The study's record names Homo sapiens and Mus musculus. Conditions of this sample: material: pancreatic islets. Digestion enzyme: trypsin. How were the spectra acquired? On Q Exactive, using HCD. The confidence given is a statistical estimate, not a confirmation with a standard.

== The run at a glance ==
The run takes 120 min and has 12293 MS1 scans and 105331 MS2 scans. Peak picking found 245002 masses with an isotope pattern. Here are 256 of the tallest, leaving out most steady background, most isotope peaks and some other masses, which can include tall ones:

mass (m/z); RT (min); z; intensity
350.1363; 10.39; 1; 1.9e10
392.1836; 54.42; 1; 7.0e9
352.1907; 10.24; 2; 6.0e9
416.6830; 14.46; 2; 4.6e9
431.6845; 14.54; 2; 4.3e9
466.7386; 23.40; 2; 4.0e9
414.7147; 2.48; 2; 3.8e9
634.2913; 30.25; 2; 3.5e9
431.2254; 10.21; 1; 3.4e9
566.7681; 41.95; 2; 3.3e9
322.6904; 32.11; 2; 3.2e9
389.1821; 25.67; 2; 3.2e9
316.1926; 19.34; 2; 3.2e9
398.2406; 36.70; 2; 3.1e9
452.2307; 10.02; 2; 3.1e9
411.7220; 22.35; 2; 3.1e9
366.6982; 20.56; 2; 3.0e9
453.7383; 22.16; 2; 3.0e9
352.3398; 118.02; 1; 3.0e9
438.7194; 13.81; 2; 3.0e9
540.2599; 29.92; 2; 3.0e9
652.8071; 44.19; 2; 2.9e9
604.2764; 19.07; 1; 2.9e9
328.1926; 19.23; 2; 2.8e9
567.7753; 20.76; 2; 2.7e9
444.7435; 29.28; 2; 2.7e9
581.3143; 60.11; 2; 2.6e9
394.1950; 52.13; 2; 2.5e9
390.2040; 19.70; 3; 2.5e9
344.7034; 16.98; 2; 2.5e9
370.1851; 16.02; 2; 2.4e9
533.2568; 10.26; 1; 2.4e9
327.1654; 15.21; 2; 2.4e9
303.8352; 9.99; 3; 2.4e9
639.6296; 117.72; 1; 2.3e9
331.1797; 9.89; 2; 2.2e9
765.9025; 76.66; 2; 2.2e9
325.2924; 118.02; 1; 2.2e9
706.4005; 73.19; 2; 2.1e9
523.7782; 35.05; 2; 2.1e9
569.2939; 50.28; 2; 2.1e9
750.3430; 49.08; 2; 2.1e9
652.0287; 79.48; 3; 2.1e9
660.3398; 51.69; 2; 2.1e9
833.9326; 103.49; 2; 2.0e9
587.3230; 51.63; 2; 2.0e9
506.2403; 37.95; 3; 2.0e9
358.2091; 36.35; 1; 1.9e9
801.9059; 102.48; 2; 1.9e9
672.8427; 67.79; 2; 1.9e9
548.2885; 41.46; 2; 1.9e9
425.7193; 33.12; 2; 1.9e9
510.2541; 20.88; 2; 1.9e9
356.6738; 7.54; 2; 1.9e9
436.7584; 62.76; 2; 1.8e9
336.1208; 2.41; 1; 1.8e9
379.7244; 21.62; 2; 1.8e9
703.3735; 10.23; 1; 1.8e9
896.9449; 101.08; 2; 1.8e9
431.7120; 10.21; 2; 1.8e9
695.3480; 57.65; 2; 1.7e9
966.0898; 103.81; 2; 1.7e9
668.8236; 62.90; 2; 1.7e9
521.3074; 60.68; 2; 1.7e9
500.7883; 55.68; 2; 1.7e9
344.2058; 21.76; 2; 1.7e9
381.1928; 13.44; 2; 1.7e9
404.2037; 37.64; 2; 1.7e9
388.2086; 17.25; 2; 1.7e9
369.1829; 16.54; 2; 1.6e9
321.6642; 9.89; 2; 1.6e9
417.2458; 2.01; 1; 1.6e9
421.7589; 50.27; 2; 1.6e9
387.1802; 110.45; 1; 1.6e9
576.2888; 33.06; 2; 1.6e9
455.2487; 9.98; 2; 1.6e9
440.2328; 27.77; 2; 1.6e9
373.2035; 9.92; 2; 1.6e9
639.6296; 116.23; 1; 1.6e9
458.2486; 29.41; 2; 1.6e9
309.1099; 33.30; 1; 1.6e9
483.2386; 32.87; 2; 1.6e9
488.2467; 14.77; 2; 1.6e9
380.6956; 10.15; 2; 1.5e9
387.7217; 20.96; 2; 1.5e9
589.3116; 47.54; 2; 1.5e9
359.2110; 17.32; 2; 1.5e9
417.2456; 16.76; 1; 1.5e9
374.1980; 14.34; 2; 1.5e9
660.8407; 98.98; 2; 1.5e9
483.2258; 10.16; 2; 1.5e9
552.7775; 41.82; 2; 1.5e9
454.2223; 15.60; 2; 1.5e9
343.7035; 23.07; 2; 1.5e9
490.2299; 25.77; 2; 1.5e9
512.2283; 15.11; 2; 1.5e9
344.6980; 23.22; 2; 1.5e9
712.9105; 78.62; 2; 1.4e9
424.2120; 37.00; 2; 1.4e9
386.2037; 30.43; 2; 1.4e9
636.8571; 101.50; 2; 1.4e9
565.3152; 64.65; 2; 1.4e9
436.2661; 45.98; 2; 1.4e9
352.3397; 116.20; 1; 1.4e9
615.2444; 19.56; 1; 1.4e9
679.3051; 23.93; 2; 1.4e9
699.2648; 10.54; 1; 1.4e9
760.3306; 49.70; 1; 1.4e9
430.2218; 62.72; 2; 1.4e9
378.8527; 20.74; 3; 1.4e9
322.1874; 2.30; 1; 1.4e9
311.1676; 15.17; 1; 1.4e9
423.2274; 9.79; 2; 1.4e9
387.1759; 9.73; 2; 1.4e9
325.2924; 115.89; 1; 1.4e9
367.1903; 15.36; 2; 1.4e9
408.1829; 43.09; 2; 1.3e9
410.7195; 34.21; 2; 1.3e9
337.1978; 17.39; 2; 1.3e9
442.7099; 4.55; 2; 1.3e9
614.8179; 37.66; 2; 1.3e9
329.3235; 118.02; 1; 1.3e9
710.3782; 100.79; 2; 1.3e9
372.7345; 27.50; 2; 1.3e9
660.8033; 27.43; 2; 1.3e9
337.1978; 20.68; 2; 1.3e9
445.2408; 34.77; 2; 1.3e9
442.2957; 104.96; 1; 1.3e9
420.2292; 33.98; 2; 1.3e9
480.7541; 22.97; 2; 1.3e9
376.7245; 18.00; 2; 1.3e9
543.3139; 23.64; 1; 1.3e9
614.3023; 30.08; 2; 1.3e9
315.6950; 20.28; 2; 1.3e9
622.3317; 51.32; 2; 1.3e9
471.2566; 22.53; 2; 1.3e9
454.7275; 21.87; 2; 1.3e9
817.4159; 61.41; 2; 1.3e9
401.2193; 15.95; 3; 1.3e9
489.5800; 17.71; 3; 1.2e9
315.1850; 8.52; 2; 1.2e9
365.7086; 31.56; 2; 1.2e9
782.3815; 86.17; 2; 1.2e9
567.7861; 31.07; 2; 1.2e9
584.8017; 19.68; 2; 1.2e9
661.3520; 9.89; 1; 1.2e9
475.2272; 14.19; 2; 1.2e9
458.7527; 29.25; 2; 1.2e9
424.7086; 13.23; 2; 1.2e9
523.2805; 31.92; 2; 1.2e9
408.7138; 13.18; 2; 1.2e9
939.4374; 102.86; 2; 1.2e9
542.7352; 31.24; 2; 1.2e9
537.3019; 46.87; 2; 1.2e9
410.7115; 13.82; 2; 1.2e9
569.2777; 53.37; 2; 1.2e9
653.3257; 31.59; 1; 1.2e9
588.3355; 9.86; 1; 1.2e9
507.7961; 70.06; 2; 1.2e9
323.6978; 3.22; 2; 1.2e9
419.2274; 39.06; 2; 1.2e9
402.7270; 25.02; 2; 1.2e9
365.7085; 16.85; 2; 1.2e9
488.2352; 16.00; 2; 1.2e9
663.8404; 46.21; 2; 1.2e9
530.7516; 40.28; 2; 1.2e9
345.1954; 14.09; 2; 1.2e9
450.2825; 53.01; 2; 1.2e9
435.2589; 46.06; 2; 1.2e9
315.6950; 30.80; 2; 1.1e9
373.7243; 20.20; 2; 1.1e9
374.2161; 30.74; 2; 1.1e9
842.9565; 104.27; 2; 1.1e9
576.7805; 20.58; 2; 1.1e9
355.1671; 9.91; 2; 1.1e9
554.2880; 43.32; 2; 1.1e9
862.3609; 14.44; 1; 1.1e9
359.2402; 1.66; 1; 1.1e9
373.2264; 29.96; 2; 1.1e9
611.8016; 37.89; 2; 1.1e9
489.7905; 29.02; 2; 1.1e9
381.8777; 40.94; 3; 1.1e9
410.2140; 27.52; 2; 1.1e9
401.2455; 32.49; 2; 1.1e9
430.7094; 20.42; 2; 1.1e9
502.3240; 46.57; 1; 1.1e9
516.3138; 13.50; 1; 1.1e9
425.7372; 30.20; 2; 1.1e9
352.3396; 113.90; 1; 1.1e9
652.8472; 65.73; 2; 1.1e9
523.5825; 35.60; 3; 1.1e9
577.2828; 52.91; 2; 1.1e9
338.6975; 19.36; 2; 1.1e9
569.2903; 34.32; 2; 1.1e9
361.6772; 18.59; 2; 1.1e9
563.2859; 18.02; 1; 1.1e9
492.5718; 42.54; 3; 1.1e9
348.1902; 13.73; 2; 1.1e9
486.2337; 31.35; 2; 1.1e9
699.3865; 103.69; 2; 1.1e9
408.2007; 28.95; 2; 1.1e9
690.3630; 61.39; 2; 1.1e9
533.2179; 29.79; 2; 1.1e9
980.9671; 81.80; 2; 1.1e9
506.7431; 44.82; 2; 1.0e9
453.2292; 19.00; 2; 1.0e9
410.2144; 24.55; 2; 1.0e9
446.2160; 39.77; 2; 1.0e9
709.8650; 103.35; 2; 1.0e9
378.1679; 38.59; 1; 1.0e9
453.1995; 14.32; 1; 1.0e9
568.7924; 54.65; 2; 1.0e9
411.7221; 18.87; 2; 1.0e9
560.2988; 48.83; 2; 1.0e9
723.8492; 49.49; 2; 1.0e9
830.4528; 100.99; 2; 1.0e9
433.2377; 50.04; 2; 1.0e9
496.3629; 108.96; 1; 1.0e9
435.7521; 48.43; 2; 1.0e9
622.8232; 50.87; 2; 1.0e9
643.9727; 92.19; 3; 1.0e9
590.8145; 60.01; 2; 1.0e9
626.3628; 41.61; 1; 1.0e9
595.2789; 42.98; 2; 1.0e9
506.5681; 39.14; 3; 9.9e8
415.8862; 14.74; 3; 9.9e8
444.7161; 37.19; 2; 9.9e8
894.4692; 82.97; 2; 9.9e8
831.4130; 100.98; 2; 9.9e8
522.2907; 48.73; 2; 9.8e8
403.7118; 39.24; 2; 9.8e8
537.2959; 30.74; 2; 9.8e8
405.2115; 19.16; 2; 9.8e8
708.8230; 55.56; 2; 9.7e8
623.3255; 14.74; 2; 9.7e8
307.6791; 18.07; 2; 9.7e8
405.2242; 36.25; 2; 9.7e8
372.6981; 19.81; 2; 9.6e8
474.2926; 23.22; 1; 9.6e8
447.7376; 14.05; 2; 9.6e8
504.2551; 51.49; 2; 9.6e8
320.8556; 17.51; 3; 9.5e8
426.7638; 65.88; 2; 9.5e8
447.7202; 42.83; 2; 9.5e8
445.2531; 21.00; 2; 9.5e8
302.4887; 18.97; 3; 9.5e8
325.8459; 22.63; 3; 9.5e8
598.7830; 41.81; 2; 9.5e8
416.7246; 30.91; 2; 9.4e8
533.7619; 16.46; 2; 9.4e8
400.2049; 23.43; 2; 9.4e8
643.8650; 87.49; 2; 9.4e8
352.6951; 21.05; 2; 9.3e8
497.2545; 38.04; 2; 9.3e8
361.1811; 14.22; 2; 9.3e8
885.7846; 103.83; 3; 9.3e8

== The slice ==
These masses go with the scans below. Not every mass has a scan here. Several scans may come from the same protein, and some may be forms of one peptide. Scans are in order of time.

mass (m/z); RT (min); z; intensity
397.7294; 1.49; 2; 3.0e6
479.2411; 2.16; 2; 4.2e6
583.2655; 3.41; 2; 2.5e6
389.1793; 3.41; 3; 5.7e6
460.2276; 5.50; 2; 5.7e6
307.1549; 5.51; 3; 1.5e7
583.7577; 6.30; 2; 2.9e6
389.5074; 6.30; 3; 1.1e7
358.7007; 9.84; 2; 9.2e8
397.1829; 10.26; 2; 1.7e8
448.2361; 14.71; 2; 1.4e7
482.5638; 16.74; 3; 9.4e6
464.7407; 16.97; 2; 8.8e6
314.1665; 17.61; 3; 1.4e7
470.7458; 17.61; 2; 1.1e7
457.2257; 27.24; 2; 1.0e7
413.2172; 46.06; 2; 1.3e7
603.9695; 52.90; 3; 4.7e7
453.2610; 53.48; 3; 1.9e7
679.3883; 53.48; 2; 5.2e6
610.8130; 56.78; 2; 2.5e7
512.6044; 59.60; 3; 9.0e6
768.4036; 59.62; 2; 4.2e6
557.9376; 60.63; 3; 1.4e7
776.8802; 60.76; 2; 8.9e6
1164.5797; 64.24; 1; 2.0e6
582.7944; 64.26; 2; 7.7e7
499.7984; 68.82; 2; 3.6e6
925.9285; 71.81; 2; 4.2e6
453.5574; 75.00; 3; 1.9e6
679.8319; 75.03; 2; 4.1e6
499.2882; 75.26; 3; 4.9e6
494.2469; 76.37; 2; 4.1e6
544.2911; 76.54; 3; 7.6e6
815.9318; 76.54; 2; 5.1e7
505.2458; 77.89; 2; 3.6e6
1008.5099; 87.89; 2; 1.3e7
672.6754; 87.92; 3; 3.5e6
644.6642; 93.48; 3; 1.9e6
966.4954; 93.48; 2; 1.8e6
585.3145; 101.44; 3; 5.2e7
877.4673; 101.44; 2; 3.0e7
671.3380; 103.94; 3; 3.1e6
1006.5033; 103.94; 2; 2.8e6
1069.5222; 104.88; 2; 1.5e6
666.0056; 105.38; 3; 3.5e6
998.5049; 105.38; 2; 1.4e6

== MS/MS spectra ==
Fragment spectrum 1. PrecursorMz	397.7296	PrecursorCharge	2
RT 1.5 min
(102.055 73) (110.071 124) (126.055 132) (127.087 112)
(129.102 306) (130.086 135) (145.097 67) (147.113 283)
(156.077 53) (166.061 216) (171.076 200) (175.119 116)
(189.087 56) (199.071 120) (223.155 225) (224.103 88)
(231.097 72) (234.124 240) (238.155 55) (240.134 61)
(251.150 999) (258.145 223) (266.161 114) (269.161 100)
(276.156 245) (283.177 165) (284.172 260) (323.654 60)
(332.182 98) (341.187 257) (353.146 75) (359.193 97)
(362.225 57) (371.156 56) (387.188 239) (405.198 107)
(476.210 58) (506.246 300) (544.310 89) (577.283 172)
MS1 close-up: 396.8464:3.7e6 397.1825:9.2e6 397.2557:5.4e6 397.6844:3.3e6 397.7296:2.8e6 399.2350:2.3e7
Top candidate: LHGKPDK
Match probability: 90%
Protein: GTPase-activating protein and VPS9 domain-containing protein 1 (GAPVD1, Q14C86)
Marked peaks:
110.071	imm. H
129.102	y1-H2O+
130.086	y1-NH3+
147.113	y1+
223.155	a2+
251.150	b2+
283.177	internal GKP
332.182	y6-H2O++
341.187	y6++
359.193	y3+
544.310	y5+

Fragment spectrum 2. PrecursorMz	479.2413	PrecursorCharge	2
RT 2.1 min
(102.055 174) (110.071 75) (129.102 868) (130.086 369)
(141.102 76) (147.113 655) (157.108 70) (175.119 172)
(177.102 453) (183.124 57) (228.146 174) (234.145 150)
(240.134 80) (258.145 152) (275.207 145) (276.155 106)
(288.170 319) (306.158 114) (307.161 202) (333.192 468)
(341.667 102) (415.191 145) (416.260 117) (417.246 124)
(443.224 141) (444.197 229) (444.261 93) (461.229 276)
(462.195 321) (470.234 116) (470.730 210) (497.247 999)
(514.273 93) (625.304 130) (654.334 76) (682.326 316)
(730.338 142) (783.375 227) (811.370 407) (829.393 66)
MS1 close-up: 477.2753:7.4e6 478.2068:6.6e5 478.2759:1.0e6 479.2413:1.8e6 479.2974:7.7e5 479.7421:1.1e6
Top candidate: RAPGDQGEK
Match probability: 99%
Protein: Cell surface glycoprotein MUC18 (MCAM, P43121)
Marked peaks:
102.055	imm. E
129.102	y1-H2O+
130.086	y1-NH3+
147.113	y1+
228.146	b2+
258.145	y2-H2O+
276.155	y2+
341.667	b7++
443.224	y4-H2O+
461.229	y4+
470.234	p-H2O++
470.730	p-NH3++
497.247	b5+
625.304	b6+
654.334	a7+
682.326	b7+
730.338	y7+
783.375	a8+
811.370	b8+

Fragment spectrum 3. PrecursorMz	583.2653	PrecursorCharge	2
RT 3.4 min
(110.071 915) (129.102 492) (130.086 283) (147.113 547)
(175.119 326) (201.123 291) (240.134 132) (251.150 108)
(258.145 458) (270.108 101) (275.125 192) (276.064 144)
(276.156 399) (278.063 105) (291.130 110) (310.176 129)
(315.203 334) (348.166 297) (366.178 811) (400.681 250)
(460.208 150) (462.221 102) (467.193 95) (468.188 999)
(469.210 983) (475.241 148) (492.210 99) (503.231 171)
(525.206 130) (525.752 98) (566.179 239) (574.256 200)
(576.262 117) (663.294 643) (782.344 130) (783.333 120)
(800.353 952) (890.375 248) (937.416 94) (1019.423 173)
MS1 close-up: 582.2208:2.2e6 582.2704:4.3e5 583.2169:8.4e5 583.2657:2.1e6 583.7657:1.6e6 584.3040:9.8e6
Top candidate: DLHHSNGEEK
Match probability: 99%
Protein: Polypeptide N-acetylgalactosaminyltransferase 2 (GALNT2, Q10471)
Marked peaks:
110.071	imm. H
129.102	y1-H2O+
130.086	y1-NH3+
147.113	y1+
201.123	a2+
251.150	internal LH
258.145	y2-H2O+
275.125	internal HH
276.156	y2+
348.166	b3-H2O+
366.178	b3+
400.681	y7++
460.208	y8-H2O++
462.221	y4+
469.210	y8++
475.241	internal LHHS
525.752	y9++
574.256	p-H2O++
576.262	y5+
663.294	y6+
782.344	y7-H2O+
783.333	y7-NH3+
800.353	y7+
890.375	b8+
937.416	y8+
1019.423	b9+

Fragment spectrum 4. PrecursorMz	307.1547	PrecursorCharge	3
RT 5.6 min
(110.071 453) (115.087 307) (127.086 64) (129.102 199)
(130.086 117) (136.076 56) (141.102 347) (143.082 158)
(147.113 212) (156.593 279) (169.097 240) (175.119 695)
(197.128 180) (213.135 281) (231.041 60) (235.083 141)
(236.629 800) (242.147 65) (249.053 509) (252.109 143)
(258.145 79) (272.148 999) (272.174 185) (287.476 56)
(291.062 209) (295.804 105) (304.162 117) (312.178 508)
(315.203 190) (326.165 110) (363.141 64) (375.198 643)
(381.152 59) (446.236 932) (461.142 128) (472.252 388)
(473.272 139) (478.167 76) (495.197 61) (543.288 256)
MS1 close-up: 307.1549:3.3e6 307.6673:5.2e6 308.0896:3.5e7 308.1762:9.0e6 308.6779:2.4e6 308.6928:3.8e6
Top candidate: NHQDLHR
Match probability: 98%
Protein: Protein FAM107B (FAM107B, Q9H098)
Marked peaks:
110.071	imm. H
156.593	y2++
175.119	y1+
213.135	y3++
235.083	b2-NH3+
252.109	b2+
312.178	y2+
326.165	y5-NH3++
363.141	b3-NH3+
381.152	internal HQD
478.167	b4-NH3+
495.197	b4+

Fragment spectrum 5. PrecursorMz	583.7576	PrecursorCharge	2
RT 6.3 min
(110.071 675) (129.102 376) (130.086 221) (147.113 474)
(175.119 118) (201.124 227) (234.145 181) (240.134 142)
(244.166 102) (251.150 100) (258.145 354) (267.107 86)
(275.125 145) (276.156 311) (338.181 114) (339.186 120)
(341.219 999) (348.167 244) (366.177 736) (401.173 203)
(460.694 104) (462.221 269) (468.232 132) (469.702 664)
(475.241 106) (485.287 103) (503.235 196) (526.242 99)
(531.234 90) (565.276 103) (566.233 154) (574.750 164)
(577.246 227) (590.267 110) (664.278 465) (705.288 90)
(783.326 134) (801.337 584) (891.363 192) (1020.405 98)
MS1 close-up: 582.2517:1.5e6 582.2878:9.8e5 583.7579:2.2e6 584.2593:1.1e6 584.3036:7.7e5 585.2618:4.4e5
Against scan 3, this peptide measures about 0.98 Da heavier. Recurring here: that scan's b3+, y1+, y2+ and y4+. Moved by the same mass: that scan's b8+ to 891.363, b9+ to 1020.405, y5+ to 577.246, y6+ to 664.278, y7+ to 801.337.
Top candidate: DLHHSN[+0.9840]GEEK
Match probability: 99%
Protein: Polypeptide N-acetylgalactosaminyltransferase 2 (GALNT2, Q10471)
Marked peaks:
110.071	imm. H
129.102	y1-H2O+
130.086	y1-NH3+
147.113	y1+
201.124	a2+
251.150	internal LH
258.145	y2-H2O+
275.125	internal HH
276.156	y2+
338.181	a3+
348.167	b3-H2O+
366.177	b3+
401.173	y7++
460.694	y8-H2O++
462.221	y4+
469.702	y8++
475.241	a4+
503.235	b4+
526.242	y9++
574.750	p-H2O++
577.246	y5+
590.267	b5+
664.278	y6+
705.288	b6+
783.326	y7-H2O+
801.337	y7+
891.363	b8+
1020.405	b9+

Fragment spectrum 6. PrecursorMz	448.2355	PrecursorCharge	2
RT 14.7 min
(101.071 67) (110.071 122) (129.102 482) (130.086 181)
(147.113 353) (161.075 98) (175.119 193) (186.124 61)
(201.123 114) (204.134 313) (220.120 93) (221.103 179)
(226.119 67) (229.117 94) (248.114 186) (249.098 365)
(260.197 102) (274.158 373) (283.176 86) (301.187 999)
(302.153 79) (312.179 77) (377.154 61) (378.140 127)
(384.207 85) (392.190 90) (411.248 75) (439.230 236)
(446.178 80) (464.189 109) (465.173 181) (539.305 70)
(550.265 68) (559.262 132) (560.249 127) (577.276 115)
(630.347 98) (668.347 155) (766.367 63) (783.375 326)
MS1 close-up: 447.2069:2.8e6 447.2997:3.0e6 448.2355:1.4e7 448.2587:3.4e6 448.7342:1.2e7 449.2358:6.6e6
Top candidate: QHESIPGK
Match probability: 99%
Protein: Immortalization up-regulated protein (IMUP, Q9GZP8)
Marked peaks:
101.071	a1+
110.071	imm. H
129.102	y1-H2O+
130.086	y1-NH3+
147.113	y1+
186.124	y2-H2O+
201.123	internal SI
204.134	y2+
248.114	b2-H2O+
249.098	b2-NH3+
283.176	y3-H2O+
301.187	y3+
377.154	b3-H2O+
378.140	b3-NH3+
384.207	y7++
439.230	p-H2O++
464.189	b4-H2O+
465.173	b4-NH3+
577.276	b5-H2O+
630.347	y6+

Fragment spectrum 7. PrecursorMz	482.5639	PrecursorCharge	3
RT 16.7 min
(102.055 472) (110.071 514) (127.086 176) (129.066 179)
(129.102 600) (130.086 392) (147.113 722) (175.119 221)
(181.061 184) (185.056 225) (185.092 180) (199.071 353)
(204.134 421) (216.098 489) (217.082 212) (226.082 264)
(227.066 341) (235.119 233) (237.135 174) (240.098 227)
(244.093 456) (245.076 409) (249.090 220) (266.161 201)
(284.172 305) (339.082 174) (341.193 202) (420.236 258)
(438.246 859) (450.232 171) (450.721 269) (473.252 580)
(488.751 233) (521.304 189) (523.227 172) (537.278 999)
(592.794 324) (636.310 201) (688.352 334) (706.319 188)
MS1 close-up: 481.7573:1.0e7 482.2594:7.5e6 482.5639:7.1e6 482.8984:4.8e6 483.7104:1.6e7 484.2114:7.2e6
Top candidate: NEEPSSNHIPHGK
Match probability: 99%
Protein: Protein GOLM2 (GOLM2, Q6P4E1)
Marked peaks:
102.055	imm. E
110.071	imm. H
129.102	y1-H2O+
130.086	y1-NH3+
147.113	y1+
185.092	internal PS
204.134	y2+
216.098	a2+
226.082	b2-H2O+
227.066	b2-NH3+
235.119	internal PH
244.093	b2+
341.193	y3+
420.236	y4-H2O+
438.246	y4+
488.751	y9++
523.227	internal PSSNH
537.278	y10++
592.794	y11-H2O++
636.310	internal PSSNHI

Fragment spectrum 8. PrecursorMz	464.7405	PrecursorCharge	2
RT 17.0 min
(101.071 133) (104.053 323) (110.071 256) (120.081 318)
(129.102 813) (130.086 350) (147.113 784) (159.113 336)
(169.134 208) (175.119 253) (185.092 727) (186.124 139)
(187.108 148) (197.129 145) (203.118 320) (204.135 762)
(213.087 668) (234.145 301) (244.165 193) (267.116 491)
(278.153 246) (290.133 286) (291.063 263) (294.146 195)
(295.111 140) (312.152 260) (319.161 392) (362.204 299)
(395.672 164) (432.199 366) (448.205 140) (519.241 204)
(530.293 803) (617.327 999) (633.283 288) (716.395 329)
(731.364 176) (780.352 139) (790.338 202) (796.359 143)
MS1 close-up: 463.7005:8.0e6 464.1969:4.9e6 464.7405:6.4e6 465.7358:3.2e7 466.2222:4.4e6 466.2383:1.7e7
Top candidate: DPVSPASQK
Match probability: 99%
Protein: TP53-binding protein 1 (TP53BP1, Q12888)
Marked peaks:
101.071	imm. Q
129.102	y1-H2O+
130.086	y1-NH3+
147.113	y1+
185.092	a2+
213.087	b2+
294.146	b3-H2O+
312.152	b3+
362.204	y3+
530.293	y5+
617.327	y6+
716.395	y7+

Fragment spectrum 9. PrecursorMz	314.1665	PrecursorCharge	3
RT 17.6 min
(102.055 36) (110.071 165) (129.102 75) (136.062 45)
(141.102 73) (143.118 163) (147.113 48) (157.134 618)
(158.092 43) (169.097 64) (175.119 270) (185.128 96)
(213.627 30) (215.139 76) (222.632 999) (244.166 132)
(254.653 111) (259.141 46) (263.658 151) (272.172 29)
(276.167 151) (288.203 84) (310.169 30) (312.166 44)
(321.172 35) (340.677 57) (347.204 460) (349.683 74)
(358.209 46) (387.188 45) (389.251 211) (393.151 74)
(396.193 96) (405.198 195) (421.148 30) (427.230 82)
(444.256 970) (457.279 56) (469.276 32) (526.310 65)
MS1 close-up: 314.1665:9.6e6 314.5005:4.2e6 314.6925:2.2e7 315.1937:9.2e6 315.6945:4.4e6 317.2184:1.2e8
Top candidate: LEGDHTIR
Match probability: 99%
Protein: TP53-binding protein 1 (TP53BP1, Q12888)
Marked peaks:
102.055	imm. E
110.071	imm. H
158.092	y1-NH3+
175.119	y1+
215.139	a2+
254.653	y4-H2O++
263.658	y4++
288.203	y2+
312.166	y5-H2O++
321.172	y5++
340.677	y6-H2O++
349.683	y6++
389.251	y3+
405.198	y7-H2O++
526.310	y4+

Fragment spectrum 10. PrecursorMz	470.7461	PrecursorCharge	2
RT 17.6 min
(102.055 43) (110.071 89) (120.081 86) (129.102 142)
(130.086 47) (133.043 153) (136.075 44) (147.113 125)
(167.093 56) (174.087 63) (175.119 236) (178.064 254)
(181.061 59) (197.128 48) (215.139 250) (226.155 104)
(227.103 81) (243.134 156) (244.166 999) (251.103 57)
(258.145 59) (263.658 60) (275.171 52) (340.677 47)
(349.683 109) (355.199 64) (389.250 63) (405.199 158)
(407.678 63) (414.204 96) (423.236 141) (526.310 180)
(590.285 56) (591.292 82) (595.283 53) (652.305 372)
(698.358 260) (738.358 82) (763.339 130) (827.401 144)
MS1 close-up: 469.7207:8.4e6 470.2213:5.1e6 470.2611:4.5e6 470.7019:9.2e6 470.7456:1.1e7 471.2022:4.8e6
The same neutral mass as scan 9, in a different charge state and at about the same time. Recurring here: scan 9's y1+, y3+, y4+, y4++ and y6++.
Top candidate: LEGDHTIR
Match probability: 98%
Protein: TP53-binding protein 1 (TP53BP1, Q12888)
Marked peaks:
102.055	imm. E
110.071	imm. H
175.119	y1+
215.139	a2+
243.134	b2+
263.658	y4++
340.677	y6-H2O++
349.683	y6++
389.250	y3+
405.199	y7-H2O++
414.204	y7++
526.310	y4+
698.358	y6+
827.401	y7+

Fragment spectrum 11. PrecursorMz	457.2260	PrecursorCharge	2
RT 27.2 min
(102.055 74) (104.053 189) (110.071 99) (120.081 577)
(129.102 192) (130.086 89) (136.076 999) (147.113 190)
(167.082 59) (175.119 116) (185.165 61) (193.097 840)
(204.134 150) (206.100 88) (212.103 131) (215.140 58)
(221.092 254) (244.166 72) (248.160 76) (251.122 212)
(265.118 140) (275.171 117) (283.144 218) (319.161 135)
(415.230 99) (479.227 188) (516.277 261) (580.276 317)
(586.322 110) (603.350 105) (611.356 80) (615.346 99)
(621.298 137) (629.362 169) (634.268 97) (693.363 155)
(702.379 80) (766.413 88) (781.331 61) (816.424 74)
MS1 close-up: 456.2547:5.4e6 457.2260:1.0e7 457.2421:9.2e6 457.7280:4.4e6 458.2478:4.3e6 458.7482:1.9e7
Top candidate: GYLTGM[+15.9949]AGK
Match probability: 99%
Protein: Arylsulfatase A (ARSA, P15289)
Marked peaks:
104.053	imm. M
129.102	y1-H2O+
130.086	y1-NH3+
136.076	imm. Y
147.113	y1+
193.097	a2+
204.134	y2+
215.140	internal LT
221.092	b2+
275.171	y3+
415.230	y5-CH4SO+
479.227	y5+
516.277	y6-CH4SO+
580.276	y6+
629.362	y7-CH4SO+
693.363	y7+

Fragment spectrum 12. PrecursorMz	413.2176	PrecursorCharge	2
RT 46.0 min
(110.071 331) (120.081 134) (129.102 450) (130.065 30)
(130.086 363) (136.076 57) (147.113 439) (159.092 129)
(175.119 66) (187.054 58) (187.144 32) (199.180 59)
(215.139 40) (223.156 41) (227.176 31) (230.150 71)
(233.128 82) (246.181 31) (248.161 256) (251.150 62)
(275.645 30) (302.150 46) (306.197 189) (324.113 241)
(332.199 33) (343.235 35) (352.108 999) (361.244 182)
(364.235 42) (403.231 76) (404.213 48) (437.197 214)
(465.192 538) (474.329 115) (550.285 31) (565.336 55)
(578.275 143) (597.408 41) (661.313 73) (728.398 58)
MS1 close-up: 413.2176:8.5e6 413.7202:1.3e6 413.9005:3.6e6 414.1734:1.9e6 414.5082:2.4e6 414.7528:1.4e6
Top candidate: C[+39.9949]AHILTK
Match probability: 75%
Protein: Coatomer subunit gamma-1 (COPG1, Q9Y678), if the peptide is right
Marked peaks:
110.071	imm. H
129.102	y1-H2O+
130.086	y1-NH3+
147.113	y1+
187.054	a2+
187.144	internal LT-CO
199.180	internal IL-CO
215.139	internal LT
223.156	internal HI-CO
227.176	internal IL
230.150	y2-H2O+
248.161	y2+
251.150	internal HI
306.197	y5++
324.113	a3+
343.235	y3-H2O+
352.108	b3+
361.244	y3+
364.235	internal HIL
404.213	p-H2O++
437.197	a4+
465.192	b4+
474.329	y4+
550.285	a5+
578.275	b5+
661.313	b6-H2O+

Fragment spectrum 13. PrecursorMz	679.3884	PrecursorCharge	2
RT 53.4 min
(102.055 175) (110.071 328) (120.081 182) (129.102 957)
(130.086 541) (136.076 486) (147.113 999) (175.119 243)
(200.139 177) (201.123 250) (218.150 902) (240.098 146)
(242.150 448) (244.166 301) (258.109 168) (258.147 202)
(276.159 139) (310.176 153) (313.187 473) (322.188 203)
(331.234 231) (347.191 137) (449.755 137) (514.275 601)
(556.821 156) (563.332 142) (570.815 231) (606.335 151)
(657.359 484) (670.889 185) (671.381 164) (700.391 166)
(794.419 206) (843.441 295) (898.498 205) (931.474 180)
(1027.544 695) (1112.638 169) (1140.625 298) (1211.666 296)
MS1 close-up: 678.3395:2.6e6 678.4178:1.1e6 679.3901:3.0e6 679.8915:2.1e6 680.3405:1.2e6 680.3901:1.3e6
Top candidate: KREEILEEIAK
Match probability: 90%
Protein: RNA-binding protein 47 (RBM47, A0AV96)
Marked peaks:
102.055	imm. E
129.102	y1-H2O+
130.086	y1-NH3+
147.113	y1+
200.139	y2-H2O+
201.123	y2-NH3+
218.150	y2+
331.234	y3+
449.755	b7++
514.275	b8++
570.815	b9++
606.335	b10++
898.498	b7+
1027.544	b8+
1112.638	a9+
1140.625	b9+
1211.666	b10+

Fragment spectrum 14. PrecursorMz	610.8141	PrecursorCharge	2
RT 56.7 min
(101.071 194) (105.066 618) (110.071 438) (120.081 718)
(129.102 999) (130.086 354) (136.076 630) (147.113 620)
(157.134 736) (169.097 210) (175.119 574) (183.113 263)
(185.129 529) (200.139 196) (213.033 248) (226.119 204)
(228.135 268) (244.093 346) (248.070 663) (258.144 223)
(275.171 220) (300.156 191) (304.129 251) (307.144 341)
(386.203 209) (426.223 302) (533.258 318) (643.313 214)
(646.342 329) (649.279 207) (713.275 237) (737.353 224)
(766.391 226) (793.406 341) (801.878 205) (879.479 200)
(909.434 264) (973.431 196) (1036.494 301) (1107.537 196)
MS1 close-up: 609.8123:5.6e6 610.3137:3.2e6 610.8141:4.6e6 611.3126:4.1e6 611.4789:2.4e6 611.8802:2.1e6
Top candidate: LADQFLEEQK
Match probability: 99%
Protein: Protein GOLM2 (GOLM2, Q6P4E1)
Marked peaks:
101.071	imm. Q
120.081	imm. F
129.102	y1-H2O+
130.086	y1-NH3+
147.113	y1+
157.134	a2+
185.129	b2+
258.144	y2-NH3+
275.171	y2+
300.156	b3+
386.203	y3-H2O+
533.258	y4+
646.342	y5+
793.406	y6+
1036.494	y8+
1107.537	y9+

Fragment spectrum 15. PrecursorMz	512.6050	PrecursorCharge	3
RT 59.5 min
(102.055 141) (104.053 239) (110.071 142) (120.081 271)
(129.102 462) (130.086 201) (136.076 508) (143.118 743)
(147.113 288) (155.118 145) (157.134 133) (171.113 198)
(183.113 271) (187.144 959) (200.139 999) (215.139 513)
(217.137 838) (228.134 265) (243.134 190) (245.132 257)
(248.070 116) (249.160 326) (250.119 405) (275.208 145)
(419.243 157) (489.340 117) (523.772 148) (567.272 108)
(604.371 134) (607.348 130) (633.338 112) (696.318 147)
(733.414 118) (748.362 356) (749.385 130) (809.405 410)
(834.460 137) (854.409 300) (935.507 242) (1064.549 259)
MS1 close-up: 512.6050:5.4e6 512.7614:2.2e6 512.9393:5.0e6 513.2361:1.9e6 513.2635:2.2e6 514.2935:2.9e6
Top candidate: NLMIETTEDTIKK
Match probability: 99%
Protein: RNA-binding protein 47 (RBM47, A0AV96)
Marked peaks:
102.055	imm. E
104.053	imm. M
129.102	y1-H2O+
130.086	y1-NH3+
147.113	y1+
200.139	a2+
228.134	b2+
275.208	y2+
489.340	y4+
523.772	y9-H2O++
604.371	y5+
733.414	y6+
834.460	y7+
935.507	y8+
1064.549	y9+

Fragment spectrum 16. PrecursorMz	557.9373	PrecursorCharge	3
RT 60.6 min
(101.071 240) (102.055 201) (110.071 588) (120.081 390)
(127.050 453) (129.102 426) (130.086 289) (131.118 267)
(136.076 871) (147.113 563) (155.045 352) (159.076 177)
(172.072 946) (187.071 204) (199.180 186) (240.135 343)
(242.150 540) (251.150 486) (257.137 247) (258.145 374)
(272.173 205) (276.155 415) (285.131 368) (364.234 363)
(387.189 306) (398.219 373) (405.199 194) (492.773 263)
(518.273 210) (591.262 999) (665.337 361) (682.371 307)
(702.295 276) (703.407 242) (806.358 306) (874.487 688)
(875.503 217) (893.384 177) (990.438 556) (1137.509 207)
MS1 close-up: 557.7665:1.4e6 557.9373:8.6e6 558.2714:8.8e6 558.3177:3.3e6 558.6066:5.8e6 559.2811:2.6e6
Top candidate: GNLLHFPSSQGEEEK
Match probability: 99%
Protein: TP53-binding protein 1 (TP53BP1, Q12888)
Marked peaks:
101.071	imm. Q
102.055	imm. E
110.071	imm. H
120.081	imm. F
129.102	y1-H2O+
130.086	y1-NH3+
147.113	y1+
155.045	b2-NH3+
159.076	internal GE-CO
172.072	b2+
187.071	internal GE
251.150	internal LH
258.145	y2-H2O+
276.155	y2+
364.234	internal LLH
387.189	y3-H2O+
398.219	internal LHF
405.199	y3+
518.273	b5-NH3+
591.262	y5+
665.337	b6-NH3+
682.371	b6+
702.295	y6-NH3+
806.358	y7+
893.384	y8+
990.438	y9+
1137.509	y10+

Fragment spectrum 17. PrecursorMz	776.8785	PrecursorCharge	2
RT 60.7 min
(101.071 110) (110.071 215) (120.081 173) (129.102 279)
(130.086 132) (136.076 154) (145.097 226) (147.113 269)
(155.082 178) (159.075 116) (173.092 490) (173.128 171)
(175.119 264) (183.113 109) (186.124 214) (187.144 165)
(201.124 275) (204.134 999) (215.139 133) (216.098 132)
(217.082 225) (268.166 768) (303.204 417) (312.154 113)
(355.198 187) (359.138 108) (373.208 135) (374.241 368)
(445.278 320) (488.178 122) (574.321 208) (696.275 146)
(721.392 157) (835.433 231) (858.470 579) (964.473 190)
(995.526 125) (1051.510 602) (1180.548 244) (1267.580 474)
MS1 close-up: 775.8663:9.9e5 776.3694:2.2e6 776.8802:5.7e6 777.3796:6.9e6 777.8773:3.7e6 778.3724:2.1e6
Top candidate: ATLSESENFEAAVGK
Match probability: 99%
Protein: N-acylethanolamine-hydrolyzing acid amidase (NAAA, Q02083)
Marked peaks:
120.081	imm. F
129.102	y1-H2O+
130.086	y1-NH3+
145.097	a2+
147.113	y1+
155.082	b2-H2O+
173.092	b2+
173.128	internal LS-CO
183.113	internal LS-H2O
186.124	y2-H2O+
187.144	internal TL-CO
201.124	internal LS
204.134	y2+
215.139	internal TL
217.082	internal SE
268.166	b3-H2O+
303.204	y3+
355.198	b4-H2O+
373.208	b4+
374.241	y4+
445.278	y5+
574.321	y6+
721.392	y7+
835.433	y8+
964.473	y9+
1051.510	y10+
1180.548	y11+
1267.580	y12+

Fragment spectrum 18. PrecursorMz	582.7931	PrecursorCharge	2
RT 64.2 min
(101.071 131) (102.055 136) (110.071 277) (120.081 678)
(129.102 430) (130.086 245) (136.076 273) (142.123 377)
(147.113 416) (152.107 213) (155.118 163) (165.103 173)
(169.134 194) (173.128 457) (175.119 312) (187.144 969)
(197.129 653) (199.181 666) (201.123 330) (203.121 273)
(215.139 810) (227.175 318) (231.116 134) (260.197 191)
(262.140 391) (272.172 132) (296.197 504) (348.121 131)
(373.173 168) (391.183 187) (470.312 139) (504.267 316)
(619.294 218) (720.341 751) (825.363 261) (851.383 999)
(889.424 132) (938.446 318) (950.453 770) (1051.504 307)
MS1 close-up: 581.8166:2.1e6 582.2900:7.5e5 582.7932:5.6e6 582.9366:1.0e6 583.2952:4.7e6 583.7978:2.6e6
Top candidate: LTVMTDLEDK
Match probability: 99%
Protein: Vesicular integral-membrane protein VIP36 (LMAN2, Q12907)
Marked peaks:
102.055	imm. E
129.102	y1-H2O+
130.086	y1-NH3+
147.113	y1+
173.128	internal TV-CO
187.144	a2+
197.129	b2-H2O+
201.123	internal TV
203.121	internal VM-CO
215.139	b2+
231.116	internal VM
262.140	y2+
296.197	b3-H2O+
348.121	internal MTD
373.173	y3-H2O+
391.183	y3+
504.267	y4+
619.294	y5+
720.341	y6+
851.383	y7+
950.453	y8+
1051.504	y9+

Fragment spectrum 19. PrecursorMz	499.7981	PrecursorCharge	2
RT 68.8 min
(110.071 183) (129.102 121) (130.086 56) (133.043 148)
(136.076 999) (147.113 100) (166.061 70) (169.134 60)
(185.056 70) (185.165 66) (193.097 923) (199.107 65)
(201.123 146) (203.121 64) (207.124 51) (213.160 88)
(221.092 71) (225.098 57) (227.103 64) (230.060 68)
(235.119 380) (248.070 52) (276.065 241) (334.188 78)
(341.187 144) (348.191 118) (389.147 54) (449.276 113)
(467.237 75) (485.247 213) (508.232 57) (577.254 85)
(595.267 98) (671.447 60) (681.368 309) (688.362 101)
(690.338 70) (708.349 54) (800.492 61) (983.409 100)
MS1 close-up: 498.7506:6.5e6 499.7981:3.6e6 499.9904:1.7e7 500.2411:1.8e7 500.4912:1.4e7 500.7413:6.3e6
Top candidate: TPEVLQALK
Match probability: 80%
Protein: Arylsulfatase A (ARSA, P15289), if the peptide is right
Marked peaks:
129.102	y1-H2O+
130.086	y1-NH3+
147.113	y1+
199.107	b2+
449.276	y8++
671.447	y6+
800.492	y7+

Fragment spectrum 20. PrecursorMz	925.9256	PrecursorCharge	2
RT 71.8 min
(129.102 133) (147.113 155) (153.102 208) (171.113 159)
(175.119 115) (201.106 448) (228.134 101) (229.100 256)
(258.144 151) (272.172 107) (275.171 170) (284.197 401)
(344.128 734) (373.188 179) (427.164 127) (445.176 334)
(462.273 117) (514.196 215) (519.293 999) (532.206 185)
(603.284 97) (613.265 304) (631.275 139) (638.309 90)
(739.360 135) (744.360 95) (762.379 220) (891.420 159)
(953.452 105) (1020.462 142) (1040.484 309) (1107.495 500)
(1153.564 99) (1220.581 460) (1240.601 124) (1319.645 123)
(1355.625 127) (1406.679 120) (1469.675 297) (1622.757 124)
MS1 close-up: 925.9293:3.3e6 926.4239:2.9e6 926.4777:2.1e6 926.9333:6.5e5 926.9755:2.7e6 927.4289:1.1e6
Top candidate: PMDTSVLSEEGGEPFQK
Match probability: 99%
Protein: TP53-binding protein 1 (TP53BP1, Q12888)
Marked peaks:
129.102	y1-H2O+
147.113	y1+
201.106	a2+
229.100	b2+
258.144	y2-NH3+
275.171	y2+
344.128	b3+
373.188	internal PFQ
427.164	b4-H2O+
445.176	b4+
514.196	b5-H2O+
519.293	y4+
532.206	b5+
603.284	a6+
613.265	b6-H2O+
631.275	b6+
744.360	b7+
762.379	y7+
891.420	y8+
1020.462	y9+
1107.495	y10+
1220.581	y11+
1319.645	y12+
1406.679	y13+
1622.757	y15+

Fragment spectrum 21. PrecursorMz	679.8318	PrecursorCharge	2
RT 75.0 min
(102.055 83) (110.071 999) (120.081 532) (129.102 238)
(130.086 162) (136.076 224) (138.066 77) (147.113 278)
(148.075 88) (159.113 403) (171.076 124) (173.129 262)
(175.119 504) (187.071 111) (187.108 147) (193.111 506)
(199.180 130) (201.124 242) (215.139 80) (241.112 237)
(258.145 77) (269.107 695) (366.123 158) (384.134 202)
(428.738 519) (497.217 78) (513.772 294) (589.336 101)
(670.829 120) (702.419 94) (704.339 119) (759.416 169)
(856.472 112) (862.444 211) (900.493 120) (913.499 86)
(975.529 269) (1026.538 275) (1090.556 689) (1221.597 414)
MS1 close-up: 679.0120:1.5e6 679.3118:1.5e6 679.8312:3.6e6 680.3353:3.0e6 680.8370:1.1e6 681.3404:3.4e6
Top candidate: HMDLC[+57.0215]LTVVDR
Match probability: 99%
Protein: Polypeptide N-acetylgalactosaminyltransferase 2 (GALNT2, Q10471)
Marked peaks:
110.071	imm. H
173.129	internal TV-CO
175.119	y1+
201.124	internal TV
215.139	internal LT
241.112	a2+
269.107	b2+
366.123	b3-H2O+
384.134	b3+
497.217	b4+
589.336	y5+
670.829	p-H2O++
702.419	y6+
862.444	y7+
975.529	y8+
1090.556	y9+
1221.597	y10+

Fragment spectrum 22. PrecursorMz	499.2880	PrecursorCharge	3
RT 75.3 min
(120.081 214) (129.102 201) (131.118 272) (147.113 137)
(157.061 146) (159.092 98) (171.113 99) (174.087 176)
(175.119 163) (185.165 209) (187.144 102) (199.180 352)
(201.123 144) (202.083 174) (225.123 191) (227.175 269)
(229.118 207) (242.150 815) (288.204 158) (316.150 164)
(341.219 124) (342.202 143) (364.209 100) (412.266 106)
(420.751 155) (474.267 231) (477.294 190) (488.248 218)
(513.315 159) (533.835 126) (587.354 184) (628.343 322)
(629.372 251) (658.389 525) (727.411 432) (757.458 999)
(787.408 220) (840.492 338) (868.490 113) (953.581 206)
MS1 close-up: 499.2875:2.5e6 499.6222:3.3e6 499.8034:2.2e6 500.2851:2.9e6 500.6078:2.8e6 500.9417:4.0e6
Top candidate: NSDLLLLVDTHKK
Match probability: 99%
Protein: Protein GOLM2 (GOLM2, Q6P4E1)
Marked peaks:
129.102	y1-H2O+
147.113	y1+
174.087	a2+
202.083	b2+
316.150	internal SDL
342.202	internal DLL
364.209	y6++
412.266	y3+
420.751	y7++
477.294	y8++
513.315	y4+
533.835	y9++
628.343	y5+
727.411	y6+
840.492	y7+
953.581	y8+

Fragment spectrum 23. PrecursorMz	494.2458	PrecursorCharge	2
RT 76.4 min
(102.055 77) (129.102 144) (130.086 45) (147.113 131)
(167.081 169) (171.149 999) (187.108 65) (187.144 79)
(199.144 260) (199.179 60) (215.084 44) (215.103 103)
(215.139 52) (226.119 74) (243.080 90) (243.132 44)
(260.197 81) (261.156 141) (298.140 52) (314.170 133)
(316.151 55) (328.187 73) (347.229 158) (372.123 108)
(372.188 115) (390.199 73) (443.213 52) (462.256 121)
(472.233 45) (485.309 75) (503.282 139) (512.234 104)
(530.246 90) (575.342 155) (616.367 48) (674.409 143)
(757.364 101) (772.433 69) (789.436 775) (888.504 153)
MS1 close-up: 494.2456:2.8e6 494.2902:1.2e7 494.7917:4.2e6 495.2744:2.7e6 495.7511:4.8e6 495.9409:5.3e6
Top candidate: [-17.0265]-QMELLENK
Match probability: 99%
Protein: Protein HTATIP2 (HTATIP2, Q9BUP3)
Marked peaks:
102.055	imm. E
129.102	y1-H2O+
130.086	y1-NH3+
147.113	y1+
215.084	a2+
243.080	b2+
261.156	y2+
372.123	b3+
372.188	y3-H2O+
390.199	y3+
503.282	y4+
616.367	y5+

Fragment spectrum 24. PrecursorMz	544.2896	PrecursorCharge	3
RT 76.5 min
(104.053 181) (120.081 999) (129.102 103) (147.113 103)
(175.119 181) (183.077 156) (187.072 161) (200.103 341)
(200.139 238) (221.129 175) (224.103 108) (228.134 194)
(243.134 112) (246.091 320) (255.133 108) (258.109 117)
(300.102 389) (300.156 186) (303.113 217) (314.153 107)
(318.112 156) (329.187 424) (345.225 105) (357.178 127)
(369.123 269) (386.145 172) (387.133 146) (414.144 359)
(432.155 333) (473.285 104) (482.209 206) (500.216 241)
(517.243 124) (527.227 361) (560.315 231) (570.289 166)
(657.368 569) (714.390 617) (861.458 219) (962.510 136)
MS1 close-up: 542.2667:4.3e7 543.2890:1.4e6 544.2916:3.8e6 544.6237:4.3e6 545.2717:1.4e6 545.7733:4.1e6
Top candidate: AQLDAAVTFGPSQVAR
Match probability: 99%
Protein: Arylsulfatase A (ARSA, P15289)
Marked peaks:
120.081	imm. F
175.119	y1+
183.077	b2-NH3+
187.072	internal DA
200.103	b2+
200.139	internal QV-CO
228.134	internal QV
258.109	internal DAA
300.156	internal LDA
329.187	y6++
345.225	y3+
357.178	internal QLD
473.285	y4+
560.315	y5+
570.289	b6+
657.368	y6+
714.390	y7+
861.458	y8+
962.510	y9+

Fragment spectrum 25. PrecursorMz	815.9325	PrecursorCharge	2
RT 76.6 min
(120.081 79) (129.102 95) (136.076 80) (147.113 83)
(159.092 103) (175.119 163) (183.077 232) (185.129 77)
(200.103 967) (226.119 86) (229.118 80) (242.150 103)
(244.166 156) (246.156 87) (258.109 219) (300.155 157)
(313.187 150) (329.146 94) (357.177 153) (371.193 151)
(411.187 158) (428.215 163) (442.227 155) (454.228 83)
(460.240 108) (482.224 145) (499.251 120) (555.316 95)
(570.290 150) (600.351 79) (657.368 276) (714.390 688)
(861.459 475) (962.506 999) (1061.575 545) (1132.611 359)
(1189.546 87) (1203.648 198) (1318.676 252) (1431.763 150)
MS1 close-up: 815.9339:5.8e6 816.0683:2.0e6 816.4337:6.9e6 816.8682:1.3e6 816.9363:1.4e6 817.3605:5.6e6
The same neutral mass as scan 24, in a different charge state and at about the same time. The peaks in common include scan 24's b2+, b6+, y1+, y6+, y7+, y8+ and y9+.
Top candidate: AQLDAAVTFGPSQVAR
Match probability: 99%
Protein: Arylsulfatase A (ARSA, P15289)
Marked peaks:
120.081	imm. F
175.119	y1+
183.077	b2-NH3+
200.103	b2+
229.118	internal LD
242.150	internal QL
246.156	y2+
258.109	internal DAA
300.155	internal LDA
313.187	b3+
357.177	internal QLD
371.193	internal LDAA
411.187	b4-NH3+
428.215	b4+
482.224	b5-NH3+
499.251	b5+
570.290	b6+
657.368	y6+
714.390	y7+
861.459	y8+
962.506	y9+
1061.575	y10+
1132.611	y11+
1203.648	y12+
1318.676	y13+
1431.763	y14+

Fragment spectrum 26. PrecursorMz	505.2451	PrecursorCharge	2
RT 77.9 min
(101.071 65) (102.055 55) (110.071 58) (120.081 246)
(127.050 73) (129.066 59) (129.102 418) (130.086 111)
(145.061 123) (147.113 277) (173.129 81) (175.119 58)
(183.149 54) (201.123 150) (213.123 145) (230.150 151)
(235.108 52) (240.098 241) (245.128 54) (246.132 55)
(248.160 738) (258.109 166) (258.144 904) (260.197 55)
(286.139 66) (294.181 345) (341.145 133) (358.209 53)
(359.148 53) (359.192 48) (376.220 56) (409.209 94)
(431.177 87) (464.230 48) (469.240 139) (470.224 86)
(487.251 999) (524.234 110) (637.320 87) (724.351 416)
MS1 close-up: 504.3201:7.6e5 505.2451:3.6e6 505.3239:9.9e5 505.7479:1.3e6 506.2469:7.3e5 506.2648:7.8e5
Top candidate: [+57.0215]-DLSLDDFK
Match probability: 65%
Protein: Thioredoxin-dependent peroxide reductase, mitochondrial (PRDX3, P30048), if the peptide is right
Marked peaks:
120.081	imm. F
129.102	y1-H2O+
130.086	y1-NH3+
145.061	a1+
147.113	y1+
258.144	a2+
286.139	b2+
294.181	y2+
409.209	y3+
431.177	internal SLDD
524.234	y4+
637.320	y5+
724.351	y6+

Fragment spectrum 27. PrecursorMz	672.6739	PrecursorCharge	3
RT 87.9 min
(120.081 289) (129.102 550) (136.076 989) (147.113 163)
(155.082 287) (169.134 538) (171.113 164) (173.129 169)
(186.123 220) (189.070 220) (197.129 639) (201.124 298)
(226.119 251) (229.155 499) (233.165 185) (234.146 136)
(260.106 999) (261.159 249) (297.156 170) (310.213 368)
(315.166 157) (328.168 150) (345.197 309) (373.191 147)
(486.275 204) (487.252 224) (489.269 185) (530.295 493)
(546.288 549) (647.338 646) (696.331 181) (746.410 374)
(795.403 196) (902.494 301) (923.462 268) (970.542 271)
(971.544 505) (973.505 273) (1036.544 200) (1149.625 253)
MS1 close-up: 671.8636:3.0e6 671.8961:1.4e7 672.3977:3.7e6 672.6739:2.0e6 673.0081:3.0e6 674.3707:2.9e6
Top candidate: ATAPVSFNYYGVVTGPSASK
Match probability: 90%
Protein: BRO1 domain-containing protein BROX (BROX, Q5VW32)
Marked peaks:
120.081	imm. F
129.102	y1-H2O+
136.076	imm. Y
147.113	y1+
155.082	b2-H2O+
226.119	b3-H2O+
234.146	y2+
315.166	y7-H2O++
489.269	y5+
546.288	y6+
647.338	y7+
746.410	y8+
902.494	y10+

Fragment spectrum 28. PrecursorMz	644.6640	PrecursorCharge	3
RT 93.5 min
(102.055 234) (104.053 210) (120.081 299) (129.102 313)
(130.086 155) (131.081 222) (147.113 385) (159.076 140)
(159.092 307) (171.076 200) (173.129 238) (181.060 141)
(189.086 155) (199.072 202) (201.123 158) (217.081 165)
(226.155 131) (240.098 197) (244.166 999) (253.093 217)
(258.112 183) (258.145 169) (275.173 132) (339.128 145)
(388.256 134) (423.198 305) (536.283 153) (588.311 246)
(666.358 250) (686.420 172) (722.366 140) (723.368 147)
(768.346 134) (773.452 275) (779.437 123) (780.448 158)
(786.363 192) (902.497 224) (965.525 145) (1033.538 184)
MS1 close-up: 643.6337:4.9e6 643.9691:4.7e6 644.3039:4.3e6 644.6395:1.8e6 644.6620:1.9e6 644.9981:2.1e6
Top candidate: EQLSAQELMESGLQIQK
Match probability: 99%
Protein: TP53-binding protein 1 (TP53BP1, Q12888)
Marked peaks:
102.055	a1+
104.053	imm. M
129.102	y1-H2O+
130.086	y1-NH3+
147.113	y1+
240.098	b2-H2O+
258.112	b2+
258.145	y2-NH3+
275.173	y2+
388.256	y3+
686.420	y6+
773.452	y7+
786.363	b7+
902.497	y8+
1033.538	y9+

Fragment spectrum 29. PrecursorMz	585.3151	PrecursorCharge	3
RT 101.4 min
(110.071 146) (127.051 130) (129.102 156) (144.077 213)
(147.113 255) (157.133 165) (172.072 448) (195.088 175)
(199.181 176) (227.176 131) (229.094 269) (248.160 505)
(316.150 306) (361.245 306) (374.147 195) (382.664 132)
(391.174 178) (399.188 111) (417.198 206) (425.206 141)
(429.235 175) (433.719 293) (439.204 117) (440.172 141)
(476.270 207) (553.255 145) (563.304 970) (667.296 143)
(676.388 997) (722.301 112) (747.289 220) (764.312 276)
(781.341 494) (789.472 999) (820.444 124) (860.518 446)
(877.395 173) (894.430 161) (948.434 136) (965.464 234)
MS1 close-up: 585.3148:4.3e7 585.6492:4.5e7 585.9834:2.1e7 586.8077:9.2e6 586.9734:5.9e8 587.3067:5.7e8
Top candidate: NGGLGHMNIALLSDLTK
Match probability: 99%
Protein: Thioredoxin-dependent peroxide reductase, mitochondrial (PRDX3, P30048)
Marked peaks:
110.071	imm. H
129.102	y1-H2O+
144.077	a2+
147.113	y1+
172.072	b2+
195.088	internal GH
199.181	internal LL-CO
227.176	internal LL
229.094	b3+
248.160	y2+
316.150	internal LSD
361.245	y3+
382.664	b8-NH3++
391.174	b8++
417.198	internal SDLT
429.235	internal LLSD
439.204	b9-NH3++
440.172	internal GHMN
476.270	y4+
563.304	y5+
667.296	b7+
676.388	y6+
764.312	b8-NH3+
781.341	b8+
789.472	y7+
820.444	y16++
877.395	b9-NH3+
894.430	b9+
948.434	b10-NH3+
965.464	b10+

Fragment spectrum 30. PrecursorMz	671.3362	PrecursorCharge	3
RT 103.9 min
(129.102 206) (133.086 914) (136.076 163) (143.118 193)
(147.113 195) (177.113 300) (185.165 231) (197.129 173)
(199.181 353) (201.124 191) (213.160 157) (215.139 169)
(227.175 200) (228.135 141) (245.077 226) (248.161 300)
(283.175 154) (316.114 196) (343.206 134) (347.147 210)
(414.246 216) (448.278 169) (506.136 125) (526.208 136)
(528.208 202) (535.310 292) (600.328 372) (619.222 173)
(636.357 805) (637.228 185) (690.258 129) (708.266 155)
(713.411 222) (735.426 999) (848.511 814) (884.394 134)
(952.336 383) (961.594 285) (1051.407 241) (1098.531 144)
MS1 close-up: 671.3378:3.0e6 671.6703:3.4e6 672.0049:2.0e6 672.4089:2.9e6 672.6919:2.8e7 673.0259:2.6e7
Top candidate: EM[+15.9949]SC[+57.0215]IAEDVIIVTSSLTK
Match probability: 99%
Protein: Coatomer subunit gamma-1 (COPG1, Q9Y678)
Marked peaks:
129.102	y1-H2O+
147.113	y1+
185.165	internal VI-CO
197.129	internal LT-H2O
199.181	internal II-CO
201.124	internal VT
213.160	internal VI
215.139	internal LT
227.175	internal II
245.077	internal ED
248.161	y2+
316.114	internal AED
448.278	y4+
506.136	b4-H2O+
535.310	y5+
619.222	b5-H2O+
636.357	y6+
637.228	b5+
690.258	b6-H2O+
708.266	b6+
735.426	y7+
848.511	y8+
952.336	b8+
961.594	y9+
1051.407	b9+

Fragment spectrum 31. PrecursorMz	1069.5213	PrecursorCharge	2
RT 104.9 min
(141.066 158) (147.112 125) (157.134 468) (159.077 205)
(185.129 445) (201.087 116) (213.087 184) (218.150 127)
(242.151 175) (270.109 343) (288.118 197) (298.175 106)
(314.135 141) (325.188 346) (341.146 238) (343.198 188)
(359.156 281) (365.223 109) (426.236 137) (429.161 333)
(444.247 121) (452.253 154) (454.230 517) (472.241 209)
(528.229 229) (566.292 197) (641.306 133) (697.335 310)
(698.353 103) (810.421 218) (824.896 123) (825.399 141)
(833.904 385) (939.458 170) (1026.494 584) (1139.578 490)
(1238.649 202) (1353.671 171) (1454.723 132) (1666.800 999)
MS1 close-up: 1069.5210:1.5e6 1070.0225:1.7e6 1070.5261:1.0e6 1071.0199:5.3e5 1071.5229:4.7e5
Top candidate: AIGTEPDTDVLSEIMNSFAK
Match probability: 99%
Protein: Ran-binding protein 6 (RANBP6, O60518)
Marked peaks:
141.066	internal GT-H2O
147.112	y1+
157.134	a2+
159.077	internal GT
185.129	b2+
213.087	internal PD
218.150	y2+
242.151	b3+
270.109	internal GTE-H2O
288.118	internal GTE
314.135	internal PDT
325.188	b4-H2O+
343.198	b4+
365.223	y3+
429.161	internal PDTD
444.247	a5+
452.253	y4+
454.230	b5-H2O+
472.241	b5+
528.229	internal PDTDV
566.292	y5+
697.335	y6+
810.421	y7+
824.896	y15-H2O++
825.399	y15-NH3++
833.904	y15++
939.458	y8+
1026.494	y9+
1139.578	y10+
1238.649	y11+
1353.671	y12+
1454.723	y13+
1666.800	y15+

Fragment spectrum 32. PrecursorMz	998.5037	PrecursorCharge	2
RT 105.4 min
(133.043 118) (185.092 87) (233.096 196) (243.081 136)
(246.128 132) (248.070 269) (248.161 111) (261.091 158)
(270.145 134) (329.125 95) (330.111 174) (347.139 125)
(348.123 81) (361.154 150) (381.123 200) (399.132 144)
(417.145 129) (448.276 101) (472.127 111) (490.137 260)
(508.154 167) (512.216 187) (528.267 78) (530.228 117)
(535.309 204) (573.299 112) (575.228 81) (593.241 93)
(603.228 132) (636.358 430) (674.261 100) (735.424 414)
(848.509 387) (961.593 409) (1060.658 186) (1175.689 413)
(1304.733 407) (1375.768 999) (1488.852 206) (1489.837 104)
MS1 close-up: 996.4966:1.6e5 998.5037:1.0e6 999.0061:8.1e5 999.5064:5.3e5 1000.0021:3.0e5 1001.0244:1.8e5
Against scan 30, this peptide measures about 15.99 Da lighter. Shared peaks include that scan's y2+, y4+, y5+, y6+, y7+, y8+ and y9+.
Top candidate: EMSC[+57.0215]IAEDVIIVTSSLTK
Match probability: 99%
Protein: Coatomer subunit gamma-1 (COPG1, Q9Y678)
Marked peaks:
133.043	imm. C(cam)
233.096	a2+
243.081	b2-H2O+
248.070	internal SC[+57.0215]
248.161	y2+
261.091	b2+
330.111	b3-H2O+
348.123	b3+
361.154	internal SC[+57.0215]I
448.276	y4+
508.154	b4+
535.309	y5+
603.228	b5-H2O+
636.358	y6+
674.261	b6-H2O+
735.424	y7+
848.509	y8+
961.593	y9+
1060.658	y10+
1175.689	y11+
1304.733	y12+
1375.768	y13+
1488.852	y14+

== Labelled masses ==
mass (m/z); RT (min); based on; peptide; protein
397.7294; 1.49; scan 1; LHGKPDK; GAPVD1
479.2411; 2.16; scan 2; RAPGDQGEK; MCAM
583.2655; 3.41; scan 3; DLHHSNGEEK; GALNT2
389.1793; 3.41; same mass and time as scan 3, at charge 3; DLHHSNGEEK; GALNT2
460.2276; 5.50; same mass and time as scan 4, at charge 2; NHQDLHR; FAM107B
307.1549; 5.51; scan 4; NHQDLHR; FAM107B
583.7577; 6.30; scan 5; DLHHSN[+0.9840]GEEK; GALNT2
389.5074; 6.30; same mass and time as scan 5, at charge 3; DLHHSN[+0.9840]GEEK; GALNT2
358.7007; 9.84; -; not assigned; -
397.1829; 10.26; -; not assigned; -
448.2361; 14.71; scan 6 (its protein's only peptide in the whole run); QHESIPGK; IMUP (rests on one peptide)
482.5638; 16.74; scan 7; NEEPSSNHIPHGK; GOLM2
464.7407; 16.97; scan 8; DPVSPASQK; TP53BP1
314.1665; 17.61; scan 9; LEGDHTIR; TP53BP1
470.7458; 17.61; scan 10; LEGDHTIR; TP53BP1
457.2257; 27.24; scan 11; GYLTGM[+15.9949]AGK; ARSA
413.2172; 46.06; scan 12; C[+39.9949]AHILTK (uncertain); COPG1, if the peptide is right
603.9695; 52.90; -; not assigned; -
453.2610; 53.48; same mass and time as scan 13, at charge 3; KREEILEEIAK; RBM47
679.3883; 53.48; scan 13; KREEILEEIAK; RBM47
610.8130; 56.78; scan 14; LADQFLEEQK; GOLM2
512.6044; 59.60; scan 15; NLMIETTEDTIKK; RBM47
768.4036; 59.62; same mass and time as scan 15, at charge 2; NLMIETTEDTIKK; RBM47
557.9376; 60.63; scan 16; GNLLHFPSSQGEEEK; TP53BP1
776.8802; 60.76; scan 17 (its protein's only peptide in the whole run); ATLSESENFEAAVGK; NAAA (rests on one peptide)
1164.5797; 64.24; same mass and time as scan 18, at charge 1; LTVMTDLEDK; LMAN2
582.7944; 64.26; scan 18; LTVMTDLEDK; LMAN2
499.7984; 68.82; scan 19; TPEVLQALK (uncertain); ARSA, if the peptide is right
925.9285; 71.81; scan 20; PMDTSVLSEEGGEPFQK; TP53BP1
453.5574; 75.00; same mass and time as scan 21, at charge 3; HMDLC[+57.0215]LTVVDR; GALNT2
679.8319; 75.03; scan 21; HMDLC[+57.0215]LTVVDR; GALNT2
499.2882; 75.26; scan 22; NSDLLLLVDTHKK; GOLM2
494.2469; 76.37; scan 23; [-17.0265]-QMELLENK; HTATIP2
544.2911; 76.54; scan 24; AQLDAAVTFGPSQVAR; ARSA
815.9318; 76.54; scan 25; AQLDAAVTFGPSQVAR; ARSA
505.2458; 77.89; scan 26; [+57.0215]-DLSLDDFK (uncertain); PRDX3, if the peptide is right
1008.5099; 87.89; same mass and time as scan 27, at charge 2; ATAPVSFNYYGVVTGPSASK; BROX
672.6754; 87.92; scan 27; ATAPVSFNYYGVVTGPSASK; BROX
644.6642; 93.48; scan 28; EQLSAQELMESGLQIQK; TP53BP1
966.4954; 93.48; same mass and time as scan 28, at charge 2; EQLSAQELMESGLQIQK; TP53BP1
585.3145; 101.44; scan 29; NGGLGHMNIALLSDLTK; PRDX3
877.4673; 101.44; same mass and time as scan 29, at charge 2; NGGLGHMNIALLSDLTK; PRDX3
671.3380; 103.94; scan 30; EM[+15.9949]SC[+57.0215]IAEDVIIVTSSLTK; COPG1
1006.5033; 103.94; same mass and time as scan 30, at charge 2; EM[+15.9949]SC[+57.0215]IAEDVIIVTSSLTK; COPG1
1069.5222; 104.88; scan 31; AIGTEPDTDVLSEIMNSFAK; RANBP6
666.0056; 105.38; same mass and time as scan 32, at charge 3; EMSC[+57.0215]IAEDVIIVTSSLTK; COPG1
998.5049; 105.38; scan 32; EMSC[+57.0215]IAEDVIIVTSSLTK; COPG1

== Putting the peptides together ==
- Scans 3, 5 and 21: 2 peptides of Polypeptide N-acetylgalactosaminyltransferase 2 (GALNT2, Q10471). These scans cover residues 55-64 and 492-502 of its 571 residues.
- Scans 7, 14 and 22: 3 peptides of Protein GOLM2 (GOLM2, Q6P4E1). These scans cover residues 67-79, 183-192 and 228-240 of its 436 residues.
- Scans 8, 9, 10, 16, 20 and 28: 5 peptides of TP53-binding protein 1 (TP53BP1, Q12888). These scans cover residues 277-293, 391-407, 1060-1074, 1077-1084 and 1098-1106 of its 1972 residues.
- Scans 11, 24 and 25: 2 peptides of Arylsulfatase A (ARSA, P15289). These scans cover residues 115-123 and 464-479 of its 507 residues. Scan 19 may belong here too.
- Scans 13 and 15: 2 peptides of RNA-binding protein 47 (RBM47, A0AV96). These scans cover residues 163-173 and 252-264 of its 593 residues.